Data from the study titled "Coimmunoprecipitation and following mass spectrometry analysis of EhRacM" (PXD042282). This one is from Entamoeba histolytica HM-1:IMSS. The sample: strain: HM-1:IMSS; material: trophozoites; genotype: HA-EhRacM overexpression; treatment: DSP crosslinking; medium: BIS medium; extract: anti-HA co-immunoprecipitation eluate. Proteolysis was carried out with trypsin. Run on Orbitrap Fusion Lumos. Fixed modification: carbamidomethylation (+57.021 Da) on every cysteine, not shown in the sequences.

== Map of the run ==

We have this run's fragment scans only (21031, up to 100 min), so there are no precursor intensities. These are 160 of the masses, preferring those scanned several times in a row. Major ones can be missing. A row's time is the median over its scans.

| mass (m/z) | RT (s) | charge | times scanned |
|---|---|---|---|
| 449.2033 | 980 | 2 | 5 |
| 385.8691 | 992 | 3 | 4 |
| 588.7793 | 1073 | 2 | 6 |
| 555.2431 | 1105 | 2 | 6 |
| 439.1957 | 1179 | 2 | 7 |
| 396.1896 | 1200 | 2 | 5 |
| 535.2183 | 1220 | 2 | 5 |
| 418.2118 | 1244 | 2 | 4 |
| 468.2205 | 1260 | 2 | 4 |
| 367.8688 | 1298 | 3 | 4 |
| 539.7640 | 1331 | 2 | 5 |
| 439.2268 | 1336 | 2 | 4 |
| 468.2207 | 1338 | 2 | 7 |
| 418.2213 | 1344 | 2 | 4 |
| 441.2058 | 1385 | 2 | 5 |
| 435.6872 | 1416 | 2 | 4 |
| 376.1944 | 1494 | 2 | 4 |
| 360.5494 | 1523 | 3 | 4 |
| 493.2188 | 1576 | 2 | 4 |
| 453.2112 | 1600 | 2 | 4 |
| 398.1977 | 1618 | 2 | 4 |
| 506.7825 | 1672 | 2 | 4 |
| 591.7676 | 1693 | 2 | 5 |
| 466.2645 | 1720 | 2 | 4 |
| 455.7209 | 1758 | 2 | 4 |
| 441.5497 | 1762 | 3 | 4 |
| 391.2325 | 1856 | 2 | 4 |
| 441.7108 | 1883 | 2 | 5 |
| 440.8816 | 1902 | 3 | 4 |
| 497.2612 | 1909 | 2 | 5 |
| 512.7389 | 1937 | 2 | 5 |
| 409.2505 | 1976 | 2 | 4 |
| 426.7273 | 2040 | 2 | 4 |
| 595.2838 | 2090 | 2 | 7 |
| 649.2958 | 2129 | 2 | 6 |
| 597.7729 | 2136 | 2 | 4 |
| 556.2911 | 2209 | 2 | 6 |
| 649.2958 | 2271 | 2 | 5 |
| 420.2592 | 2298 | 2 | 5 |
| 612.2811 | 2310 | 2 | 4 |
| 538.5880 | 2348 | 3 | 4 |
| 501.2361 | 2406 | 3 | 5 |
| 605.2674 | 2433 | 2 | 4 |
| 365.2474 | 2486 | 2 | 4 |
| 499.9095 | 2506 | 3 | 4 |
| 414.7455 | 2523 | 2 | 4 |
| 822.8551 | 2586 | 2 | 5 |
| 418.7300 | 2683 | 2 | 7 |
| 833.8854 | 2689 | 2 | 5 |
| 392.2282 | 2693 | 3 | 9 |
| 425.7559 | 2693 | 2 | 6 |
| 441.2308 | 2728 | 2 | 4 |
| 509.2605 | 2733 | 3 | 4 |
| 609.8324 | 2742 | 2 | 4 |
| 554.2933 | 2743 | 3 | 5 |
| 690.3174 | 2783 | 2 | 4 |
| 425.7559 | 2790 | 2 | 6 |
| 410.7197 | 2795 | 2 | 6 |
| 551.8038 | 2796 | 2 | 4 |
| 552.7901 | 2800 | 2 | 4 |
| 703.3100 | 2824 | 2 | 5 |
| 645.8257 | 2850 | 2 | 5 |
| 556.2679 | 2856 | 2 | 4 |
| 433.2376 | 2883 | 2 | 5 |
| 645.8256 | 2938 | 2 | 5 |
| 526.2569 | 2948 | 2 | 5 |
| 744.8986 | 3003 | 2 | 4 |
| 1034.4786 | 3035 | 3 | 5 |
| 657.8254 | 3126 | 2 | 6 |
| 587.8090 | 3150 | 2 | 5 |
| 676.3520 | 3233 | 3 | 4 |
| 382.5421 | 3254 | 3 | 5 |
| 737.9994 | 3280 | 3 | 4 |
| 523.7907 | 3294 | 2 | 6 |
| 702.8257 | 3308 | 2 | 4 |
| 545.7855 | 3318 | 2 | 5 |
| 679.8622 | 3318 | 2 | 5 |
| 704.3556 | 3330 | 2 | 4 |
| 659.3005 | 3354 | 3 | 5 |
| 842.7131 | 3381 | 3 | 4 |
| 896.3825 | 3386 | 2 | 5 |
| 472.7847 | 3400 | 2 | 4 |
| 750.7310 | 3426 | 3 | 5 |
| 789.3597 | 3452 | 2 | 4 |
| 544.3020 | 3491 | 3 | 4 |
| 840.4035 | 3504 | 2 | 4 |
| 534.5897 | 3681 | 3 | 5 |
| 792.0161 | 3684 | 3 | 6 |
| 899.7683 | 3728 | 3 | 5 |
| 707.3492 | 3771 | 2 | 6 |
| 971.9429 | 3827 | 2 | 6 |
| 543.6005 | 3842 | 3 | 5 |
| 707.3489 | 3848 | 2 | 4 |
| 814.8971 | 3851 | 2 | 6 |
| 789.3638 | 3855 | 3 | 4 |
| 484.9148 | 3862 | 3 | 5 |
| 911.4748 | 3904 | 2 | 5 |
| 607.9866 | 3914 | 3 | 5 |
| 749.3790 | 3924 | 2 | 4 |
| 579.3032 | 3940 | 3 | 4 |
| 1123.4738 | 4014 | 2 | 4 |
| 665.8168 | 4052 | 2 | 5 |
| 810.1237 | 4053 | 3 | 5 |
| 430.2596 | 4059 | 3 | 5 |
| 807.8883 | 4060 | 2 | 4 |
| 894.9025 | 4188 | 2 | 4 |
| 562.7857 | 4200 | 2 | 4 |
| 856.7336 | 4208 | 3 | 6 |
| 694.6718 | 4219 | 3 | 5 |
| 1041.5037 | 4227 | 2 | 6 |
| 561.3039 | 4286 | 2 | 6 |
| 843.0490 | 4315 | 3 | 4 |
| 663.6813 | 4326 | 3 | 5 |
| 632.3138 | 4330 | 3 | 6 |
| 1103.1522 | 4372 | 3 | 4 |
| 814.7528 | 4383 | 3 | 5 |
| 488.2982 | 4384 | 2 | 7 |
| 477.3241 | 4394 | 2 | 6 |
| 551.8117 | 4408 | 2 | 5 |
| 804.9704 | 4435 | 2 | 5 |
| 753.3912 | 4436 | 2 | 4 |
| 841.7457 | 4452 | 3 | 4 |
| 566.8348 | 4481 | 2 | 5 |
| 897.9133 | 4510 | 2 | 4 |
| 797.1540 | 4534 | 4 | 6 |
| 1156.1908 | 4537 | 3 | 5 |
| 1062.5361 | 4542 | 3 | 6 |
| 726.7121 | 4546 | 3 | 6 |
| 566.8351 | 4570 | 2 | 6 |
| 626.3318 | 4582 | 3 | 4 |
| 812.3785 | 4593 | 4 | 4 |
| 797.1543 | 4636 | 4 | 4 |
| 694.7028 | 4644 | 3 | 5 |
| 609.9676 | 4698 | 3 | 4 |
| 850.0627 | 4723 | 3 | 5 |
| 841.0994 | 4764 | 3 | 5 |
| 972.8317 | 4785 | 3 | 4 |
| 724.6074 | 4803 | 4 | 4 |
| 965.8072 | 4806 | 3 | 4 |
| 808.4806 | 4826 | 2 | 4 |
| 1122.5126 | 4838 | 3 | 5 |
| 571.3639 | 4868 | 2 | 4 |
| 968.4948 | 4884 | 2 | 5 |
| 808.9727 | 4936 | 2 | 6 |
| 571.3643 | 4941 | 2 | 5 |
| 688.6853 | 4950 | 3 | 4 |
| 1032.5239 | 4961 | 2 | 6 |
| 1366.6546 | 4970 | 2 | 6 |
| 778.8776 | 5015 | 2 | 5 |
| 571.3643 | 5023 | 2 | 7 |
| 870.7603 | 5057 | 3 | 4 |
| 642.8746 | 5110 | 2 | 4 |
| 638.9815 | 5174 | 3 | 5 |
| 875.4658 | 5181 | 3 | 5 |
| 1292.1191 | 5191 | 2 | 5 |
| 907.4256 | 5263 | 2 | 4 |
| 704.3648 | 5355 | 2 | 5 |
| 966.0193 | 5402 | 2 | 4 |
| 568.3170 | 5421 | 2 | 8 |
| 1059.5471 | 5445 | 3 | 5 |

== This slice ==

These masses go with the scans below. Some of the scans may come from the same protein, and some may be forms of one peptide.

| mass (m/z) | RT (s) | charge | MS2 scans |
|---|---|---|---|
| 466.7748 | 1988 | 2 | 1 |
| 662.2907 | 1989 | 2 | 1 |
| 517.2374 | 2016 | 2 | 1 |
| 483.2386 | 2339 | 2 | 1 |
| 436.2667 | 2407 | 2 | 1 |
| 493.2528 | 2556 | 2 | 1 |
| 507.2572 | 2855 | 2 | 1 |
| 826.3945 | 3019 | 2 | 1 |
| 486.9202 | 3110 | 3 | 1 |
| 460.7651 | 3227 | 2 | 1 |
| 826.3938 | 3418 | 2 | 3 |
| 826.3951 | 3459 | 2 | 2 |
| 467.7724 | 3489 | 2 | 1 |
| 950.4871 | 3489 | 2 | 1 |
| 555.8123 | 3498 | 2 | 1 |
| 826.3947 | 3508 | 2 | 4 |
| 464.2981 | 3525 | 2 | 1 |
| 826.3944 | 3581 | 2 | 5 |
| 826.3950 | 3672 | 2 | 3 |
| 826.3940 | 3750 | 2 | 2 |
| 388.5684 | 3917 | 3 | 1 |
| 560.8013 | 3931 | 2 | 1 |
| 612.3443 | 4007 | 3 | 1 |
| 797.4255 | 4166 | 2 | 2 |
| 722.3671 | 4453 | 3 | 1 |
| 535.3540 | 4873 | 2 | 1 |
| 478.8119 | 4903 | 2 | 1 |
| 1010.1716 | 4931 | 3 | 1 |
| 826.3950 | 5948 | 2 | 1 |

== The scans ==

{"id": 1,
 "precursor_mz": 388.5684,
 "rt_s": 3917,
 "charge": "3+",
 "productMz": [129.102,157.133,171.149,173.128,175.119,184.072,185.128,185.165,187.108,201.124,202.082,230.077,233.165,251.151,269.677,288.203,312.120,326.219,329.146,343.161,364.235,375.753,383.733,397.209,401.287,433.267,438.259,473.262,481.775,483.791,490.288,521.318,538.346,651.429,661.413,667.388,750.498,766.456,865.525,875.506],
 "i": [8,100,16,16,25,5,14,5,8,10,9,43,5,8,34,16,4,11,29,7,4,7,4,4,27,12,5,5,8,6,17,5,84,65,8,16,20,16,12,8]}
Top hit: ALNDVIHILR
How sure: very high, 99%
Protein: J domain-containing protein (EHI_188910, C4M2V8)
Fragment assignments: {"y1": 175.12, "y2": 288.20, "y3": 401.29, "y4": 538.35, "y4(2+)": 269.68, "y5": 651.43, "y5(2+)": 326.22, "y6": 750.50, "y6(2+)": 375.75, "y7": 865.53, "y7(2+)": 433.27, "y8(2+)": 490.29, "b2": 185.13, "y4-NH3": 521.32, "y8-NH3(2+)": 481.78, "a2": 157.13, "internal ND-CO": 202.08, "internal ND": 230.08, "internal IH": 251.15, "internal NDV": 329.15, "internal LND": 343.16, "internal IHI": 364.24}

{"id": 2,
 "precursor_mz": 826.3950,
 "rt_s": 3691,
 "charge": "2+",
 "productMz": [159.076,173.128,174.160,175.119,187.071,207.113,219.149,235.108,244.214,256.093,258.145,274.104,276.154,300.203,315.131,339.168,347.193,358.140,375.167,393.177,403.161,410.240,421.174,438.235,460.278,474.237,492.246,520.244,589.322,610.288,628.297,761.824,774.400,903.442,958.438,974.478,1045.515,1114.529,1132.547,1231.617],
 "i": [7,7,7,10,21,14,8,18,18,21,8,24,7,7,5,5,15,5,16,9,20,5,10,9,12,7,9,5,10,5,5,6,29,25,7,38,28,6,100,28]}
Top hit: no reliable match

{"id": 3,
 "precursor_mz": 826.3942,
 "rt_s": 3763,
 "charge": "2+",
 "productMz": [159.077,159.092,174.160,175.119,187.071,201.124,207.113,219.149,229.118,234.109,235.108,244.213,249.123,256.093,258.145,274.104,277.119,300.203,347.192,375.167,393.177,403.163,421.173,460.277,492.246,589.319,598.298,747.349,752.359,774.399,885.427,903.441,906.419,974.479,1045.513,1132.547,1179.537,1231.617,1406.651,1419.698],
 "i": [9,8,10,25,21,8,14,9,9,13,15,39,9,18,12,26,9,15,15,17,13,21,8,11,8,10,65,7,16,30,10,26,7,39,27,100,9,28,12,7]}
Top hit: unknown

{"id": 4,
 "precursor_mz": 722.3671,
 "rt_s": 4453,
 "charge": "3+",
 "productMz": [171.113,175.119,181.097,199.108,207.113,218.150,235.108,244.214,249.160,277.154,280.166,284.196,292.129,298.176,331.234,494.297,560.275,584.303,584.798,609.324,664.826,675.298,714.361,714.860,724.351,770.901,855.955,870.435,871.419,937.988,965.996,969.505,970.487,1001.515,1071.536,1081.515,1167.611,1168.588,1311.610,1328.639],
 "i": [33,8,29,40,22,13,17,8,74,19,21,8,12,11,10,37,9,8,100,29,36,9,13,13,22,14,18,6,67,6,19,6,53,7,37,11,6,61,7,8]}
Top hit: YAGYGLLVPALDDEELRDR
How sure: very high, 99%
Protein: a variant or close relative of J domain-containing protein (EHI_188910, C4M2V8)
Fragment assignments: {"y1": 175.12, "y4(2+)": 280.17, "y11": 1328.64, "y11(2+)": 664.83, "y12(2+)": 714.36, "y13(2+)": 770.90, "y15(2+)": 855.96, "y17(2+)": 966.00, "y18(2+)": 1001.52, "b2": 235.11, "b3": 292.13, "y11-NH3": 1311.61, "a2": 207.11, "internal GLL": 284.20, "y12(2+) isotope": 714.86}

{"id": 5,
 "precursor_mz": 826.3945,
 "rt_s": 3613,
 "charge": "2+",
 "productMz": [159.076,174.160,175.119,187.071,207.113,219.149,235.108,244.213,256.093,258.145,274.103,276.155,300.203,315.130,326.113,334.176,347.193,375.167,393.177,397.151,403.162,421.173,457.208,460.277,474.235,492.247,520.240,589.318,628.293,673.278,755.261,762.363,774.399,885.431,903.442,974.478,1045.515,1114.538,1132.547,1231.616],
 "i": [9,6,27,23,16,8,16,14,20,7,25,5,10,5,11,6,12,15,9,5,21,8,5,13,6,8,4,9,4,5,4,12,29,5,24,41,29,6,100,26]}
Top hit: DAMEVVVTFADGNQR
How sure: very low, 25%
Also possible: other - moderate, 75%
Protein: J domain-containing protein (EHI_188910, C4M2V8), if the peptide is right
Fragment assignments: {"y1": 175.12, "y4": 474.24, "b2": 187.07, "y4-NH3": 457.21, "b9-H2O": 974.48, "b10-H2O": 1045.52, "a2": 159.08}

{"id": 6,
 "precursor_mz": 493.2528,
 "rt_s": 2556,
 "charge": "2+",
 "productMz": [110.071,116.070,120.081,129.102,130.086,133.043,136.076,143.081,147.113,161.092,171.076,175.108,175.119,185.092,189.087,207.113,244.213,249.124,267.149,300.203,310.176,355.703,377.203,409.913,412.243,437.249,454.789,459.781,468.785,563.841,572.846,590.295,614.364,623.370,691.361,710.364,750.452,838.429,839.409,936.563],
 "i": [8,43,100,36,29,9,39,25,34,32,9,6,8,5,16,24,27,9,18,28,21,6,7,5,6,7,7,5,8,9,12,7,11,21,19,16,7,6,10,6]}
Top hit: FFSQVTEK
How sure: very high, 99%
Protein: a variant or close relative of J domain-containing protein (EHI_188910, C4M2V8)
Fragment assignments: {"y1": 147.11, "y3": 377.20, "y6": 691.36, "y7": 838.43, "y1-H2O": 129.10, "y1-NH3": 130.09, "a2": 267.15, "immonium F": 120.08}

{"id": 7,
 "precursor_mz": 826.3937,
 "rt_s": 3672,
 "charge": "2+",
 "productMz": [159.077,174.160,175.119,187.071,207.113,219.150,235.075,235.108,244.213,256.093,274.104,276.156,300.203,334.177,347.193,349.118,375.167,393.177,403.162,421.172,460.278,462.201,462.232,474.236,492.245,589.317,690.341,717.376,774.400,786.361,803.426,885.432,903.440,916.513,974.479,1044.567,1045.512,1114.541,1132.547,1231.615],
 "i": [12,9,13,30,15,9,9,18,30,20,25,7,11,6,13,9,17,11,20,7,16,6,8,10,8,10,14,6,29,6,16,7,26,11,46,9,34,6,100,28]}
Top hit: DAMEVVVTFADGNQR
How sure: very low, 25%
Also possible: other - moderate, 75%
Protein: J domain-containing protein (EHI_188910, C4M2V8), if the peptide is right
Fragment assignments: {"y1": 175.12, "y4": 474.24, "b2": 187.07, "b9-H2O": 974.48, "b10-H2O": 1045.51, "a2": 159.08}

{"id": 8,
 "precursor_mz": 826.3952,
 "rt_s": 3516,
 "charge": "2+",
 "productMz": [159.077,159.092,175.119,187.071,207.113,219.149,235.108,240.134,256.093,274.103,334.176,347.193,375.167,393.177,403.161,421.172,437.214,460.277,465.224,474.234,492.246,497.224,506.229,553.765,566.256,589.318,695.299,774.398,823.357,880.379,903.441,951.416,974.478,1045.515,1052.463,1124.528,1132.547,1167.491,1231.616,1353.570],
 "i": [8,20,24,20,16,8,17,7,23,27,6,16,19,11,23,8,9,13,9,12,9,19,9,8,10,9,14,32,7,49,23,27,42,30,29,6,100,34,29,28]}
Top hit: none found

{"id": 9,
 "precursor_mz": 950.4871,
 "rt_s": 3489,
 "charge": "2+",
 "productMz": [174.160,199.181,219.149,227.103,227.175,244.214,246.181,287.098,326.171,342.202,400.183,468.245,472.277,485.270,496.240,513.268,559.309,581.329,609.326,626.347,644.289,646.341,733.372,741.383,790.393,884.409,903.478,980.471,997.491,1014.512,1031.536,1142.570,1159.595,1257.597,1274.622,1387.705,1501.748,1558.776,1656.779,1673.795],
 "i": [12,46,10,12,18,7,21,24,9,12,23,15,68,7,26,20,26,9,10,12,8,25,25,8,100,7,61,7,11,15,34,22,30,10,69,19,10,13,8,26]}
Top hit: ILDGNLDQQLGSSSPEVK
How sure: very high, 99%
Protein: a variant or close relative of J domain-containing protein (EHI_188910, C4M2V8)
Fragment assignments: {"y2": 246.18, "y4": 472.28, "y5": 559.31, "y6": 646.34, "y7": 733.37, "y8": 790.39, "y9": 903.48, "y10": 1031.54, "y11": 1159.60, "y12": 1274.62, "y13": 1387.71, "y14": 1501.75, "y15": 1558.78, "y16": 1673.80, "b2": 227.18, "b3": 342.20, "b5": 513.27, "b6": 626.35, "b7": 741.38, "b9": 997.49, "y10-NH3": 1014.51, "y11-NH3": 1142.57, "y12-NH3": 1257.60, "y16-NH3": 1656.78, "b5-NH3": 496.24, "b6-NH3": 609.33, "b9-NH3": 980.47, "a2": 199.18, "a5": 485.27, "internal PE": 227.10, "internal DGN": 287.10, "internal PEV": 326.17, "internal LDGN": 400.18}

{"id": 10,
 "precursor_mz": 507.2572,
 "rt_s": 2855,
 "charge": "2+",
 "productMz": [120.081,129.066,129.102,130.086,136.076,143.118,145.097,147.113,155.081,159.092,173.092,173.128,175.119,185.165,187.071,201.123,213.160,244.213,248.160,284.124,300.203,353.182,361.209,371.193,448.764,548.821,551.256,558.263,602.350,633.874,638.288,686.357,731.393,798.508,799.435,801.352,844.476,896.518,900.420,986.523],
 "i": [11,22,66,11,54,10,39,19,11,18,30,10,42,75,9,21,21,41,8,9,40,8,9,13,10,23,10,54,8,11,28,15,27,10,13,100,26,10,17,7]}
Top hit: IVYSFNDR
How sure: very high, 99%
Protein: a variant or close relative of J domain-containing protein (EHI_188910, C4M2V8)
Fragment assignments: {"y1": 175.12, "y4": 551.26, "y5": 638.29, "y6": 801.35, "y7": 900.42, "b2": 213.16, "a2": 185.17, "immonium F": 120.08, "immonium Y": 136.08}

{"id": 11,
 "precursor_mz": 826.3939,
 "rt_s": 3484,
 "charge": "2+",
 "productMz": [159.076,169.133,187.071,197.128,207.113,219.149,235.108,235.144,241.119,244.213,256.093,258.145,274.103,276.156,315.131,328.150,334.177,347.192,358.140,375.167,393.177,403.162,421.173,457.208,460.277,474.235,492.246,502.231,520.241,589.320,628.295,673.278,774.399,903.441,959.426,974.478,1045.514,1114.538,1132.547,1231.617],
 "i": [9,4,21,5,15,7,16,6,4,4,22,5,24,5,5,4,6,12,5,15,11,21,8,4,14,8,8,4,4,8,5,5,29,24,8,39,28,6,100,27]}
Top hit: DAMEVVVTFADGNQR
How sure: low, 40%
Also possible: other - low, 60%
Protein: J domain-containing protein (EHI_188910, C4M2V8), if the peptide is right
Fragment assignments: {"y4": 474.24, "b2": 187.07, "y4-NH3": 457.21, "b9-H2O": 974.48, "b10-H2O": 1045.51, "a2": 159.08}

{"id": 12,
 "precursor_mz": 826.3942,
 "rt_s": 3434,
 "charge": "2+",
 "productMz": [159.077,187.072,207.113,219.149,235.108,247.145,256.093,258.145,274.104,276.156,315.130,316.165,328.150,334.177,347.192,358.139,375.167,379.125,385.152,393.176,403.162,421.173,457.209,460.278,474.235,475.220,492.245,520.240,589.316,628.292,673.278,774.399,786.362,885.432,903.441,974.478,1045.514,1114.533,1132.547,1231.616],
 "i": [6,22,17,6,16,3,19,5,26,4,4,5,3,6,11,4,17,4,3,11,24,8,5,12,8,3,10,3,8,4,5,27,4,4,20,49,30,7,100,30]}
Top hit: unknown

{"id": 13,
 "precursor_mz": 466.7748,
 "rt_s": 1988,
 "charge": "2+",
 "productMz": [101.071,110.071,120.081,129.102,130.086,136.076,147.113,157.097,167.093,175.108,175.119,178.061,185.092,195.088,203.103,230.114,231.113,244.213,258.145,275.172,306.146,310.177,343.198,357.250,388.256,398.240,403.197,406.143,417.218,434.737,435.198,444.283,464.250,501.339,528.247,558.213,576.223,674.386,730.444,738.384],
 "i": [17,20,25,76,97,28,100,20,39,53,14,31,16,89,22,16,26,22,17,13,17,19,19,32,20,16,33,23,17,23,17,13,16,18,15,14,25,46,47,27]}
Top hit: TTTQLLQK
How sure: very high, 99%
Protein: J domain-containing protein (EHI_188910, C4M2V8)
Fragment assignments: {"y1": 147.11, "y2": 275.17, "y3": 388.26, "y4": 501.34, "y6": 730.44, "b2": 203.10, "y1-H2O": 129.10, "y1-NH3": 130.09, "y2-NH3": 258.15, "b2-H2O": 185.09, "a2": 175.11, "internal TQL": 343.20, "immonium Q": 101.07}
Likely co-fragmented peptide: GHM[Oxidation]FSPLK, charge 2, m/z 466.74; its peaks: b2 195.09, y3 357.25, y4 444.28, b5 576.22, y6 738.38

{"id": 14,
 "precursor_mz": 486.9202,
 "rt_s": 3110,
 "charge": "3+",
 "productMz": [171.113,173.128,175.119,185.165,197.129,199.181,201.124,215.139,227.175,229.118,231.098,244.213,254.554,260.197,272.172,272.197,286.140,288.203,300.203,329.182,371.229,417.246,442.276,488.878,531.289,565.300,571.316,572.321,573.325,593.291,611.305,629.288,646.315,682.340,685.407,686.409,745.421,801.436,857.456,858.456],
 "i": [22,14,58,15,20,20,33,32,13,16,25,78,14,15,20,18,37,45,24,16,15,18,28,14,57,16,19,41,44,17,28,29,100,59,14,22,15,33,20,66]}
Top hit: EELKEAIDNEIR
How sure: high, 90%
Protein: J domain-containing protein (EHI_188910, C4M2V8)
Fragment assignments: {"y1": 175.12, "y2": 288.20, "y3": 417.25, "y4": 531.29, "y5": 646.32, "y5-NH3": 629.29, "b5-H2O": 611.31, "b6-H2O": 682.34, "a2": 231.10, "internal KEA": 329.18, "internal ELK": 371.23}

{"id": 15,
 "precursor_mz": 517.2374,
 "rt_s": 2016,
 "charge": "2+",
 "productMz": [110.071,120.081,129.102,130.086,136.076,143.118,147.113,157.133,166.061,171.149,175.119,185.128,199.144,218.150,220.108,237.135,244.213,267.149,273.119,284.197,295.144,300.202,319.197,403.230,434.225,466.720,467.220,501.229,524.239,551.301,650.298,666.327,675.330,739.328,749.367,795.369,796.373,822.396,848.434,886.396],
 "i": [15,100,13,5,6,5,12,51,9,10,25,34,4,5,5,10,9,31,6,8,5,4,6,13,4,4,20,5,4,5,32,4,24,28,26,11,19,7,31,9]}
Top hit: FFSQM[Oxidation]TEK
How sure: very high, 99%
Protein: J domain-containing protein (EHI_188910, C4M2V8)
Fragment assignments: {"y1": 147.11, "y4": 524.24, "y6": 739.33, "y7": 886.40, "b2": 295.14, "y1-H2O": 129.10, "y1-NH3": 130.09, "y6-CH4SO": 675.33, "y7-CH4SO": 822.40, "a2": 267.15, "immonium F": 120.08}
Likely co-fragmented peptide: AIVVSEDTAK, charge 2, m/z 516.78; its peaks: b2 185.13, y2 218.15, b3 284.20, y3 319.20, y4 434.23, y6 650.30, y7 749.37, y8 848.43

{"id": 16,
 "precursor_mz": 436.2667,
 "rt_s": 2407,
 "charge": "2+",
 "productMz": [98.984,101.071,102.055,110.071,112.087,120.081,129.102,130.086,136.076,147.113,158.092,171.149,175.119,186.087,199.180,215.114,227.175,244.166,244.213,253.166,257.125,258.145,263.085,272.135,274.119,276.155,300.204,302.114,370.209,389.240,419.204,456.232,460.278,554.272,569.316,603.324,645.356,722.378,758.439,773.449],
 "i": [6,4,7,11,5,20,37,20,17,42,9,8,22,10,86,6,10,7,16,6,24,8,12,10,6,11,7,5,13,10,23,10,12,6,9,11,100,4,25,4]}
Top hit: LIGQALEK
How sure: very high, 99%
Protein: a variant or close relative of J domain-containing protein (EHI_188910, C4M2V8)
Fragment assignments: {"y1": 147.11, "y2": 276.16, "y3": 389.24, "y4": 460.28, "y6": 645.36, "y7": 758.44, "b2": 227.18, "y1-H2O": 129.10, "y1-NH3": 130.09, "y2-H2O": 258.15, "a2": 199.18, "internal GQ-CO": 158.09, "internal GQ": 186.09, "internal GQA": 257.13, "internal IGQA": 370.21, "immonium Q": 101.07, "immonium E": 102.06}

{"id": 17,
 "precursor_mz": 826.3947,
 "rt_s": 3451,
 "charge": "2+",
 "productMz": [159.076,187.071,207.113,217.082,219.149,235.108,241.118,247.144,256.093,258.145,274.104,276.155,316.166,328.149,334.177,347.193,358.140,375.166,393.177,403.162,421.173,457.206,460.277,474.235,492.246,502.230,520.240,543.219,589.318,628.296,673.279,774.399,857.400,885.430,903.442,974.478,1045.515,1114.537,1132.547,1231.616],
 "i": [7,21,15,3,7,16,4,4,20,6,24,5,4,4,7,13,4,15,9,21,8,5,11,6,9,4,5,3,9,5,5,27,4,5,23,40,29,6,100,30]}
Top hit: DAMEVVVTFADGNQR
How sure: very low, 30%
Also possible: other - moderate, 70%
Protein: J domain-containing protein (EHI_188910, C4M2V8), if the peptide is right
Fragment assignments: {"y4": 474.24, "b2": 187.07, "y4-NH3": 457.21, "b9-H2O": 974.48, "b10-H2O": 1045.52, "a2": 159.08}

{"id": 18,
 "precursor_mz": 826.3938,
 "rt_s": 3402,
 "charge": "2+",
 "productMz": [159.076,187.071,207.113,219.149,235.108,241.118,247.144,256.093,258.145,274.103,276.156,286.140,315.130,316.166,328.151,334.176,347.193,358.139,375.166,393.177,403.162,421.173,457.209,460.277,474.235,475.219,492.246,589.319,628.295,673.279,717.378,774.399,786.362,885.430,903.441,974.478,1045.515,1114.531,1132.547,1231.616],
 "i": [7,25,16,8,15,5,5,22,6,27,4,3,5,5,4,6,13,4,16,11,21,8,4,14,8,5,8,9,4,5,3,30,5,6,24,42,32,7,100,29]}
Top hit: DAMEVVVTFADGNQR
How sure: very low, 35%
Also possible: other - moderate, 65%
Protein: J domain-containing protein (EHI_188910, C4M2V8), if the peptide is right
Fragment assignments: {"y4": 474.24, "b2": 187.07, "y4-NH3": 457.21, "b9-H2O": 974.48, "b10-H2O": 1045.52, "a2": 159.08, "internal ADGN": 358.14}

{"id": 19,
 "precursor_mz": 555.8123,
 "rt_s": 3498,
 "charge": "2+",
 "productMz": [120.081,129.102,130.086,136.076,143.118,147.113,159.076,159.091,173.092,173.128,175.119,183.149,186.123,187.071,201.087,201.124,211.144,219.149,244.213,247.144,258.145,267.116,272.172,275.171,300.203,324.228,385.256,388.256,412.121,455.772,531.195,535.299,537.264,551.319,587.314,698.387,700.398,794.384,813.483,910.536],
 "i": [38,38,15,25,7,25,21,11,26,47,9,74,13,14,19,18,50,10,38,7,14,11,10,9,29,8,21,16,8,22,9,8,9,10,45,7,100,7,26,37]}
Top hit: AEPIISDIPR
How sure: very high, 99%
Protein: a variant or close relative of J domain-containing protein (EHI_188910, C4M2V8)
Fragment assignments: {"y1": 175.12, "y2": 272.17, "y3": 385.26, "y5": 587.31, "y6": 700.40, "y7": 813.48, "y8": 910.54, "y8(2+)": 455.77, "b2": 201.09, "a2": 173.09, "internal PII": 324.23}

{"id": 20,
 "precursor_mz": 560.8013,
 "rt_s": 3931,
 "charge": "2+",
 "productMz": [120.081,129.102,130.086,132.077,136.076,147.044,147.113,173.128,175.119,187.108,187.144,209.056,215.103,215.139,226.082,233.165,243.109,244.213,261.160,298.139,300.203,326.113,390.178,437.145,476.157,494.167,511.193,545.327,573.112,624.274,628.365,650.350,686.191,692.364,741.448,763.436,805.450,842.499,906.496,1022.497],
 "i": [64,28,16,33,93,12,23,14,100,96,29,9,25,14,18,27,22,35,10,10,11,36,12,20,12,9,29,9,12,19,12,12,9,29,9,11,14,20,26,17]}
Top hit: DVTLM[Oxidation]DVLAK
How sure: very high, 99%
Protein: a variant or close relative of J domain-containing protein (EHI_188910, C4M2V8)
Fragment assignments: {"y1": 147.11, "y5": 545.33, "y6": 692.36, "y7": 805.45, "y8": 906.50, "b2": 215.10, "y1-H2O": 129.10, "y1-NH3": 130.09, "y6-CH4SO": 628.37, "y7-CH4SO": 741.45, "y8-CH4SO": 842.50, "b3-H2O": 298.14, "a2": 187.11}

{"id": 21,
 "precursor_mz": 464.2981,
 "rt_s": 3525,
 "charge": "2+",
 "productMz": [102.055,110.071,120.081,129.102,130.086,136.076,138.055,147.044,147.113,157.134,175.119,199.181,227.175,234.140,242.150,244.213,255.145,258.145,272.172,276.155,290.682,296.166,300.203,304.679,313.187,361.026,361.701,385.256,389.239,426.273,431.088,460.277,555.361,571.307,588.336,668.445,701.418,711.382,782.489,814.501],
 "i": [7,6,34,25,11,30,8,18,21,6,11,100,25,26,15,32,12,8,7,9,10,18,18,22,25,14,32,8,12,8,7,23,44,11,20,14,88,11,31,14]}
Top hit: LIIQALEK
How sure: very high, 99%
Protein: J domain-containing protein (EHI_188910, C4M2V8)
Fragment assignments: {"y1": 147.11, "y2": 276.16, "y3": 389.24, "y4": 460.28, "y5": 588.34, "y6": 701.42, "y7": 814.50, "b2": 227.18, "y1-H2O": 129.10, "y1-NH3": 130.09, "y2-H2O": 258.15, "y5-NH3": 571.31, "a2": 199.18, "internal IQ": 242.15, "internal IQA": 313.19, "internal IIQA": 426.27, "immonium E": 102.06}

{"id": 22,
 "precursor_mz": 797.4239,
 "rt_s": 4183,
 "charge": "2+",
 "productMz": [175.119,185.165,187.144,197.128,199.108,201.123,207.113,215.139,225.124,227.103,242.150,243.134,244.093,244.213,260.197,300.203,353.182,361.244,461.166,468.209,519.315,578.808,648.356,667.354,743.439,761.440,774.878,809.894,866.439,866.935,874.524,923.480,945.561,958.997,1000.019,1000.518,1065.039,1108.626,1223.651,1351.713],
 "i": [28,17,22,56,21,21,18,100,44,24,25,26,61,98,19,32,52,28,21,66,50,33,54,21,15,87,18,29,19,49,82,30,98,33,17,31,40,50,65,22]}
Top hit: ELQDYALLEGTTLK
How sure: very high, 99%
Protein: J domain-containing protein (EHI_188910, C4M2V8)
Fragment assignments: {"y2": 260.20, "y3": 361.24, "y5": 519.32, "y6": 648.36, "y7": 761.44, "y8": 874.52, "y9": 945.56, "y10": 1108.63, "y11": 1223.65, "y12": 1351.71, "b2": 243.13, "y12-H2O(2+)": 667.35, "b2-H2O": 225.12, "b3-H2O": 353.18, "b4-H2O": 468.21, "a2": 215.14, "internal LQ": 242.15, "internal QD": 244.09}

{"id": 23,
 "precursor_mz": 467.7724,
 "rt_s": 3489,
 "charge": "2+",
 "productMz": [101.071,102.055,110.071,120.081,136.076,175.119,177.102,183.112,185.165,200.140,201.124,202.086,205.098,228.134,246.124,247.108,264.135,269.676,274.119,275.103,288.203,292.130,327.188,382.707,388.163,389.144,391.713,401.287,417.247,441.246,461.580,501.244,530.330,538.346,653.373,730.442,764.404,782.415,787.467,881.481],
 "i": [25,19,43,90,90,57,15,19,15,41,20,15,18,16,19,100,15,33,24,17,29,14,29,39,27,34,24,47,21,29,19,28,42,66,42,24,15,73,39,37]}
Top hit: FGSLIIER
How sure: very high, 99%
Protein: a variant or close relative of J domain-containing protein (EHI_188910, C4M2V8)
Fragment assignments: {"y1": 175.12, "y3": 417.25, "y4": 530.33, "y6": 730.44, "y7": 787.47, "b2": 205.10, "b3": 292.13, "b3-H2O": 274.12, "a2": 177.10, "a3": 264.14, "immonium E": 102.06, "immonium F": 120.08}
Likely co-fragmented peptide: QYNLVEDHLLR, charge 3, m/z 467.25; its peaks: y2 288.20, y3 401.29, y4 538.35, y5 653.37, y6 782.42, y7 881.48

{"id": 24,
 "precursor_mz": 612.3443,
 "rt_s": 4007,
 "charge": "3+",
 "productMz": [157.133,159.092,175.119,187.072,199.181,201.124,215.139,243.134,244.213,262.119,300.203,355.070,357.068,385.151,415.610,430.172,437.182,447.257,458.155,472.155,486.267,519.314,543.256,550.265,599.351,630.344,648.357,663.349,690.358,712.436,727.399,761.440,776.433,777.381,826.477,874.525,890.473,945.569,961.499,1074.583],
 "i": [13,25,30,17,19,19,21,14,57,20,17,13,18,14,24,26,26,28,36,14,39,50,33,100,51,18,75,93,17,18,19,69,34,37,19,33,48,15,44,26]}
Relative to scan 22, this peptide measures about 241.18 Da heavier. Recurring here: that scan's y5, y6, y7, y8 and y9.
Top hit: IKELQDYALLEGTTLK
How sure: high, 90%
Protein: J domain-containing protein (EHI_188910, C4M2V8)
Fragment assignments: {"y5": 519.31, "y6": 648.36, "y7": 761.44, "y8": 874.53, "y9": 945.57, "b6": 727.40, "b8": 961.50, "b9": 1074.58, "y6-H2O": 630.34}
Likely co-fragmented peptide: EGFNLIIM[Oxidation]DR, charge 2, m/z 612.31; its peaks: y1 175.12, b2 187.07, y3 437.18, y4 550.27, y5 663.35, y6 776.43, y7 890.47

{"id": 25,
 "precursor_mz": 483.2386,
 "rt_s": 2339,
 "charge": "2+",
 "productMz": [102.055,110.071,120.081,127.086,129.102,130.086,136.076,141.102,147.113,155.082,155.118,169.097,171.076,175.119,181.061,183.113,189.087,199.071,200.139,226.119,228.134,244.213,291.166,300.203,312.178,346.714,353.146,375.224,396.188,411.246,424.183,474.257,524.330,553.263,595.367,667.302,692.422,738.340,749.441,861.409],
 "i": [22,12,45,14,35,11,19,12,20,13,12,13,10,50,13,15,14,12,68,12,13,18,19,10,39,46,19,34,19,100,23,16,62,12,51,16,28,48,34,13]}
Top hit: NLANFDGSK
How sure: very high, 99%
Protein: a variant or close relative of J domain-containing protein (EHI_188910, C4M2V8)
Fragment assignments: {"y1": 147.11, "y3": 291.17, "y5": 553.26, "y6": 667.30, "y7": 738.34, "b2": 228.13, "y1-H2O": 129.10, "y1-NH3": 130.09, "b4-NH3": 396.19, "a2": 200.14, "immonium F": 120.08}

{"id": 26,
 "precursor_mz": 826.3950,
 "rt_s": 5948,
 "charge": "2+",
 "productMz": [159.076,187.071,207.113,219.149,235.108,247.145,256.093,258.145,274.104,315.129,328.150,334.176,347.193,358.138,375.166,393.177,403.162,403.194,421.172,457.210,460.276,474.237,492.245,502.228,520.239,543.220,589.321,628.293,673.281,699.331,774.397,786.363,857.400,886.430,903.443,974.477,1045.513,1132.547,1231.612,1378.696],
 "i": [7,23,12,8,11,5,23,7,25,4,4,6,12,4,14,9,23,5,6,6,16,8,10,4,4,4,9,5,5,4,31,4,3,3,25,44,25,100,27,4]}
Top hit: DAMEVVVTFADGNQR
How sure: very low, 35%
Also possible: other - moderate, 65%
Protein: J domain-containing protein (EHI_188910, C4M2V8), if the peptide is right
Fragment assignments: {"y4": 474.24, "b2": 187.07, "y4-NH3": 457.21, "b9-H2O": 974.48, "b10-H2O": 1045.51, "a2": 159.08, "internal ADGN": 358.14}

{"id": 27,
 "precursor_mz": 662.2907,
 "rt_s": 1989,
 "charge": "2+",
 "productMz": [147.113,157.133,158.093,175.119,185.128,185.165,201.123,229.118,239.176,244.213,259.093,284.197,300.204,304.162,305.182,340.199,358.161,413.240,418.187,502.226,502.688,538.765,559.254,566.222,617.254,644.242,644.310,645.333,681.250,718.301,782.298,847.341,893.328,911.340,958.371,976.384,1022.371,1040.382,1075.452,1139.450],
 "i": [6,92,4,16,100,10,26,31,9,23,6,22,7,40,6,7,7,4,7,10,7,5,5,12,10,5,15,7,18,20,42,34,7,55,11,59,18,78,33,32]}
Top hit: ALVEETDM[Oxidation]DER
How sure: very high, 99%
Protein: J domain-containing protein (EHI_188910, C4M2V8)
Fragment assignments: {"y1": 175.12, "y2": 304.16, "y4": 566.22, "y5": 681.25, "y6": 782.30, "y7": 911.34, "y8": 1040.38, "y9": 1139.45, "b2": 185.13, "b3": 284.20, "b4": 413.24, "y1-NH3": 158.09, "y4-CH4SO": 502.23, "y5-CH4SO": 617.25, "y6-CH4SO": 718.30, "y7-CH4SO": 847.34, "y7-H2O": 893.33, "y8-CH4SO": 976.38, "y8-H2O": 1022.37, "y9-CH4SO": 1075.45, "a2": 157.13, "internal VE-CO": 201.12, "internal VE": 229.12, "internal EE": 259.09, "internal VEE": 358.16}

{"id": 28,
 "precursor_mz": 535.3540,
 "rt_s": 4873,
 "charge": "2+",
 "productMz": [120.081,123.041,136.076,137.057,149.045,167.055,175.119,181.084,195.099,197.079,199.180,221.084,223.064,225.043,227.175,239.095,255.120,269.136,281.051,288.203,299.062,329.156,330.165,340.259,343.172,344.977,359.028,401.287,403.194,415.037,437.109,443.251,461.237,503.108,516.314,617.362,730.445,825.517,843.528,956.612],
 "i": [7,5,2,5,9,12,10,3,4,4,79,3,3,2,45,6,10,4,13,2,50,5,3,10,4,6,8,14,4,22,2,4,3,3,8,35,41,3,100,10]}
Top hit: IILLTDIIR
How sure: very high, 99%
Protein: J domain-containing protein (EHI_188910, C4M2V8)
Fragment assignments: {"y1": 175.12, "y2": 288.20, "y3": 401.29, "y4": 516.31, "y5": 617.36, "y6": 730.45, "y7": 843.53, "y8": 956.61, "b2": 227.18, "b3": 340.26, "y7-H2O": 825.52, "a2": 199.18, "internal LTD": 330.17, "internal LLTD": 443.25}

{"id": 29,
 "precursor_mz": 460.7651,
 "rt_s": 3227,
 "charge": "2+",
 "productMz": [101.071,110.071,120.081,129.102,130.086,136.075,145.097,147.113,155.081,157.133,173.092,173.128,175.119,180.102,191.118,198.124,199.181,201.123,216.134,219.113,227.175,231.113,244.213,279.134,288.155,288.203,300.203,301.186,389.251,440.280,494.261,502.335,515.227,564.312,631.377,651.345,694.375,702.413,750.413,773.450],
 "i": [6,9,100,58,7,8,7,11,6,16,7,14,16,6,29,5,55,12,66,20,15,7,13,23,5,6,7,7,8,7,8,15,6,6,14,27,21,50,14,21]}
Top hit: FAAEILTR
How sure: very high, 99%
Protein: J domain-containing protein (EHI_188910, C4M2V8)
Fragment assignments: {"y1": 175.12, "y3": 389.25, "y4": 502.34, "y5": 631.38, "y6": 702.41, "y7": 773.45, "b2": 219.11, "a2": 191.12, "immonium F": 120.08}

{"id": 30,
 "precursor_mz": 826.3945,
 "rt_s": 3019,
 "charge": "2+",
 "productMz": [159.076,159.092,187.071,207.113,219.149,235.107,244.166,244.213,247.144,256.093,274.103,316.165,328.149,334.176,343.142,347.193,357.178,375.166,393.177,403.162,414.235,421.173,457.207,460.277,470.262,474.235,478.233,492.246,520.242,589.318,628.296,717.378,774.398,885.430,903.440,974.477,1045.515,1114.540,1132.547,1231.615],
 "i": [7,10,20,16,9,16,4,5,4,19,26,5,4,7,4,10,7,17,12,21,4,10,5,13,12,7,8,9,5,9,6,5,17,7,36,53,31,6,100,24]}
Top hit: DAMEVVVTFADGNQR
How sure: very low, 30%
Also possible: other - moderate, 70%
Protein: J domain-containing protein (EHI_188910, C4M2V8), if the peptide is right
Fragment assignments: {"y4": 474.24, "b2": 187.07, "y4-NH3": 457.21, "b9-H2O": 974.48, "b10-H2O": 1045.52, "a2": 159.08}

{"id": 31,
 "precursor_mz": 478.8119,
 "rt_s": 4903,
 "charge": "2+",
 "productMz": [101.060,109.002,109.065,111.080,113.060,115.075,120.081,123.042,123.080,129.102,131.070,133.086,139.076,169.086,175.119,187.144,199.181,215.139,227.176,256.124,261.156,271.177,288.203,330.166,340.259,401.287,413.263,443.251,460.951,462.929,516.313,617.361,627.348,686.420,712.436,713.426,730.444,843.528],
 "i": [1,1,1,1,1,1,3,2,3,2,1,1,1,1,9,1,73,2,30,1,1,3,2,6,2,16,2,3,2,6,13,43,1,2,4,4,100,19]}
Against scan 28, this peptide measures about 113.08 Da lighter. Shared peaks include scan 28's b3, y1, y2, y3, y4, y5, y6 and y7.
Top hit: ILLTDIIR
How sure: high, 90%
Also possible: LLLTDLLR - very low, 5%
Protein: J domain-containing protein (EHI_188910, C4M2V8)
Fragment assignments for the first candidate: {"y1": 175.12, "y2": 288.20, "y3": 401.29, "y4": 516.31, "y5": 617.36, "y6": 730.44, "y7": 843.53, "b2": 227.18, "b3": 340.26, "y2-NH3": 271.18, "y6-H2O": 712.44, "y6-NH3": 713.43, "y7-H2O(2+)": 413.26, "a2": 199.18, "internal LT-CO": 187.14, "internal LT": 215.14, "internal LTD": 330.17, "internal LLTD": 443.25}

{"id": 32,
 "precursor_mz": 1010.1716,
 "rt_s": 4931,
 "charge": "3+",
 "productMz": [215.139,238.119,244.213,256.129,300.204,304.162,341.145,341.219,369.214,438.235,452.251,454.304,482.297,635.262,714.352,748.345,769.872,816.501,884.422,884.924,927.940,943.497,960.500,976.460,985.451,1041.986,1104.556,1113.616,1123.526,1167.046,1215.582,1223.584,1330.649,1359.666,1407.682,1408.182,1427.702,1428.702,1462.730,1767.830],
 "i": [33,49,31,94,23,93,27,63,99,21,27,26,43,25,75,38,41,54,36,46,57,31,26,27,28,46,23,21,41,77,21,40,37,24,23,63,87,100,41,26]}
Top hit: TIPSALLSYLDSPDQPPEKLDITDDER
How sure: very high, 99%
Protein: J domain-containing protein (EHI_188910, C4M2V8)
Fragment assignments: {"y2": 304.16, "y5": 635.26, "y6": 748.35, "y8": 976.46, "y9": 1104.56, "y11": 1330.65, "y12": 1427.70, "y12(2+)": 714.35, "y15": 1767.83, "y15(2+)": 884.42, "y16(2+)": 927.94, "y17(2+)": 985.45, "y18(2+)": 1041.99, "y19(2+)": 1123.53, "y20(2+)": 1167.05, "y21(2+)": 1223.58, "y25(2+)": 1407.68, "b2": 215.14, "y10-H2O": 1215.58, "y13-NH3(2+)": 769.87, "b5-H2O": 452.25, "internal PSA-H2O": 238.12, "internal PSA": 256.13, "internal PDQ": 341.15, "internal IPSA": 369.21, "internal PSALL": 482.30, "y15(2+) isotope": 884.92, "y25(2+) isotope": 1408.18, "y12 isotope": 1428.70}

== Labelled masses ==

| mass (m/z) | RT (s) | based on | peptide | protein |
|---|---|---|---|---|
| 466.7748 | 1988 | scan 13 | TTTQLLQK | J domain-containing protein (C4M2V8) |
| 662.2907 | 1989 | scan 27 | ALVEETDM[Oxidation]DER | J domain-containing protein (C4M2V8) |
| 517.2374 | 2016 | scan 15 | FFSQM[Oxidation]TEK | J domain-containing protein (C4M2V8) |
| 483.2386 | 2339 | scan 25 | NLANFDGSK | a variant or close relative of J domain-containing protein (C4M2V8) |
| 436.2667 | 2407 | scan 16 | LIGQALEK | a variant or close relative of J domain-containing protein (C4M2V8) |
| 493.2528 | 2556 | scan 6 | FFSQVTEK | a variant or close relative of J domain-containing protein (C4M2V8) |
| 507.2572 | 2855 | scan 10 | IVYSFNDR | a variant or close relative of J domain-containing protein (C4M2V8) |
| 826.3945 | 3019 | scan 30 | DAMEVVVTFADGNQR (only a guess) | J domain-containing protein (C4M2V8), if the peptide is right |
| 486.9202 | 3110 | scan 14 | EELKEAIDNEIR | J domain-containing protein (C4M2V8) |
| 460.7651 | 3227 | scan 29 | FAAEILTR | J domain-containing protein (C4M2V8) |
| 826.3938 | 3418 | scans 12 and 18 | DAMEVVVTFADGNQR (only a guess) | J domain-containing protein (C4M2V8), if the peptide is right |
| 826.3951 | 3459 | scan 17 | DAMEVVVTFADGNQR (only a guess) | J domain-containing protein (C4M2V8), if the peptide is right |
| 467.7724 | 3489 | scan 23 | FGSLIIER | a variant or close relative of J domain-containing protein (C4M2V8) |
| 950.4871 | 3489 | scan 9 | ILDGNLDQQLGSSSPEVK | a variant or close relative of J domain-containing protein (C4M2V8) |
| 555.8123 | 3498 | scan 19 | AEPIISDIPR | a variant or close relative of J domain-containing protein (C4M2V8) |
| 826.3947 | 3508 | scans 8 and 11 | DAMEVVVTFADGNQR (only a guess) | J domain-containing protein (C4M2V8), if the peptide is right |
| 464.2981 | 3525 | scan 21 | LIIQALEK | J domain-containing protein (C4M2V8) |
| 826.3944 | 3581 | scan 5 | DAMEVVVTFADGNQR (only a guess) | J domain-containing protein (C4M2V8), if the peptide is right |
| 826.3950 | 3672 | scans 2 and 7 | DAMEVVVTFADGNQR (only a guess) | J domain-containing protein (C4M2V8), if the peptide is right |
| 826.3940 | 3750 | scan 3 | unknown | - |
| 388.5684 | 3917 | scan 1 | ALNDVIHILR | J domain-containing protein (C4M2V8) |
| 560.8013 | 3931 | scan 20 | DVTLM[Oxidation]DVLAK | a variant or close relative of J domain-containing protein (C4M2V8) |
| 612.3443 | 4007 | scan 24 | IKELQDYALLEGTTLK | J domain-containing protein (C4M2V8) |
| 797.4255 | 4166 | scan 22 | ELQDYALLEGTTLK | J domain-containing protein (C4M2V8) |
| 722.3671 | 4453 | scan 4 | YAGYGLLVPALDDEELRDR | a variant or close relative of J domain-containing protein (C4M2V8) |
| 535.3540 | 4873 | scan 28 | IILLTDIIR | J domain-containing protein (C4M2V8) |
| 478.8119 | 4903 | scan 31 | ILLTDIIR | J domain-containing protein (C4M2V8) |
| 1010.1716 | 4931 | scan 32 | TIPSALLSYLDSPDQPPEKLDITDDER | J domain-containing protein (C4M2V8) |
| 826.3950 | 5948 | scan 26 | DAMEVVVTFADGNQR (only a guess) | J domain-containing protein (C4M2V8), if the peptide is right |

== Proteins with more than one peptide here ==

- Scans 1, 4, 6, 9, 10, 13, 14, 15, 16, 19, 20, 21, 22, 23, 24, 25, 27, 28, 29, 31 and 32: 21 peptides of J domain-containing protein (EHI_188910, C4M2V8) or of its close relatives. Scans 5, 7, 11, 17, 18, 26 and 30 may belong here too.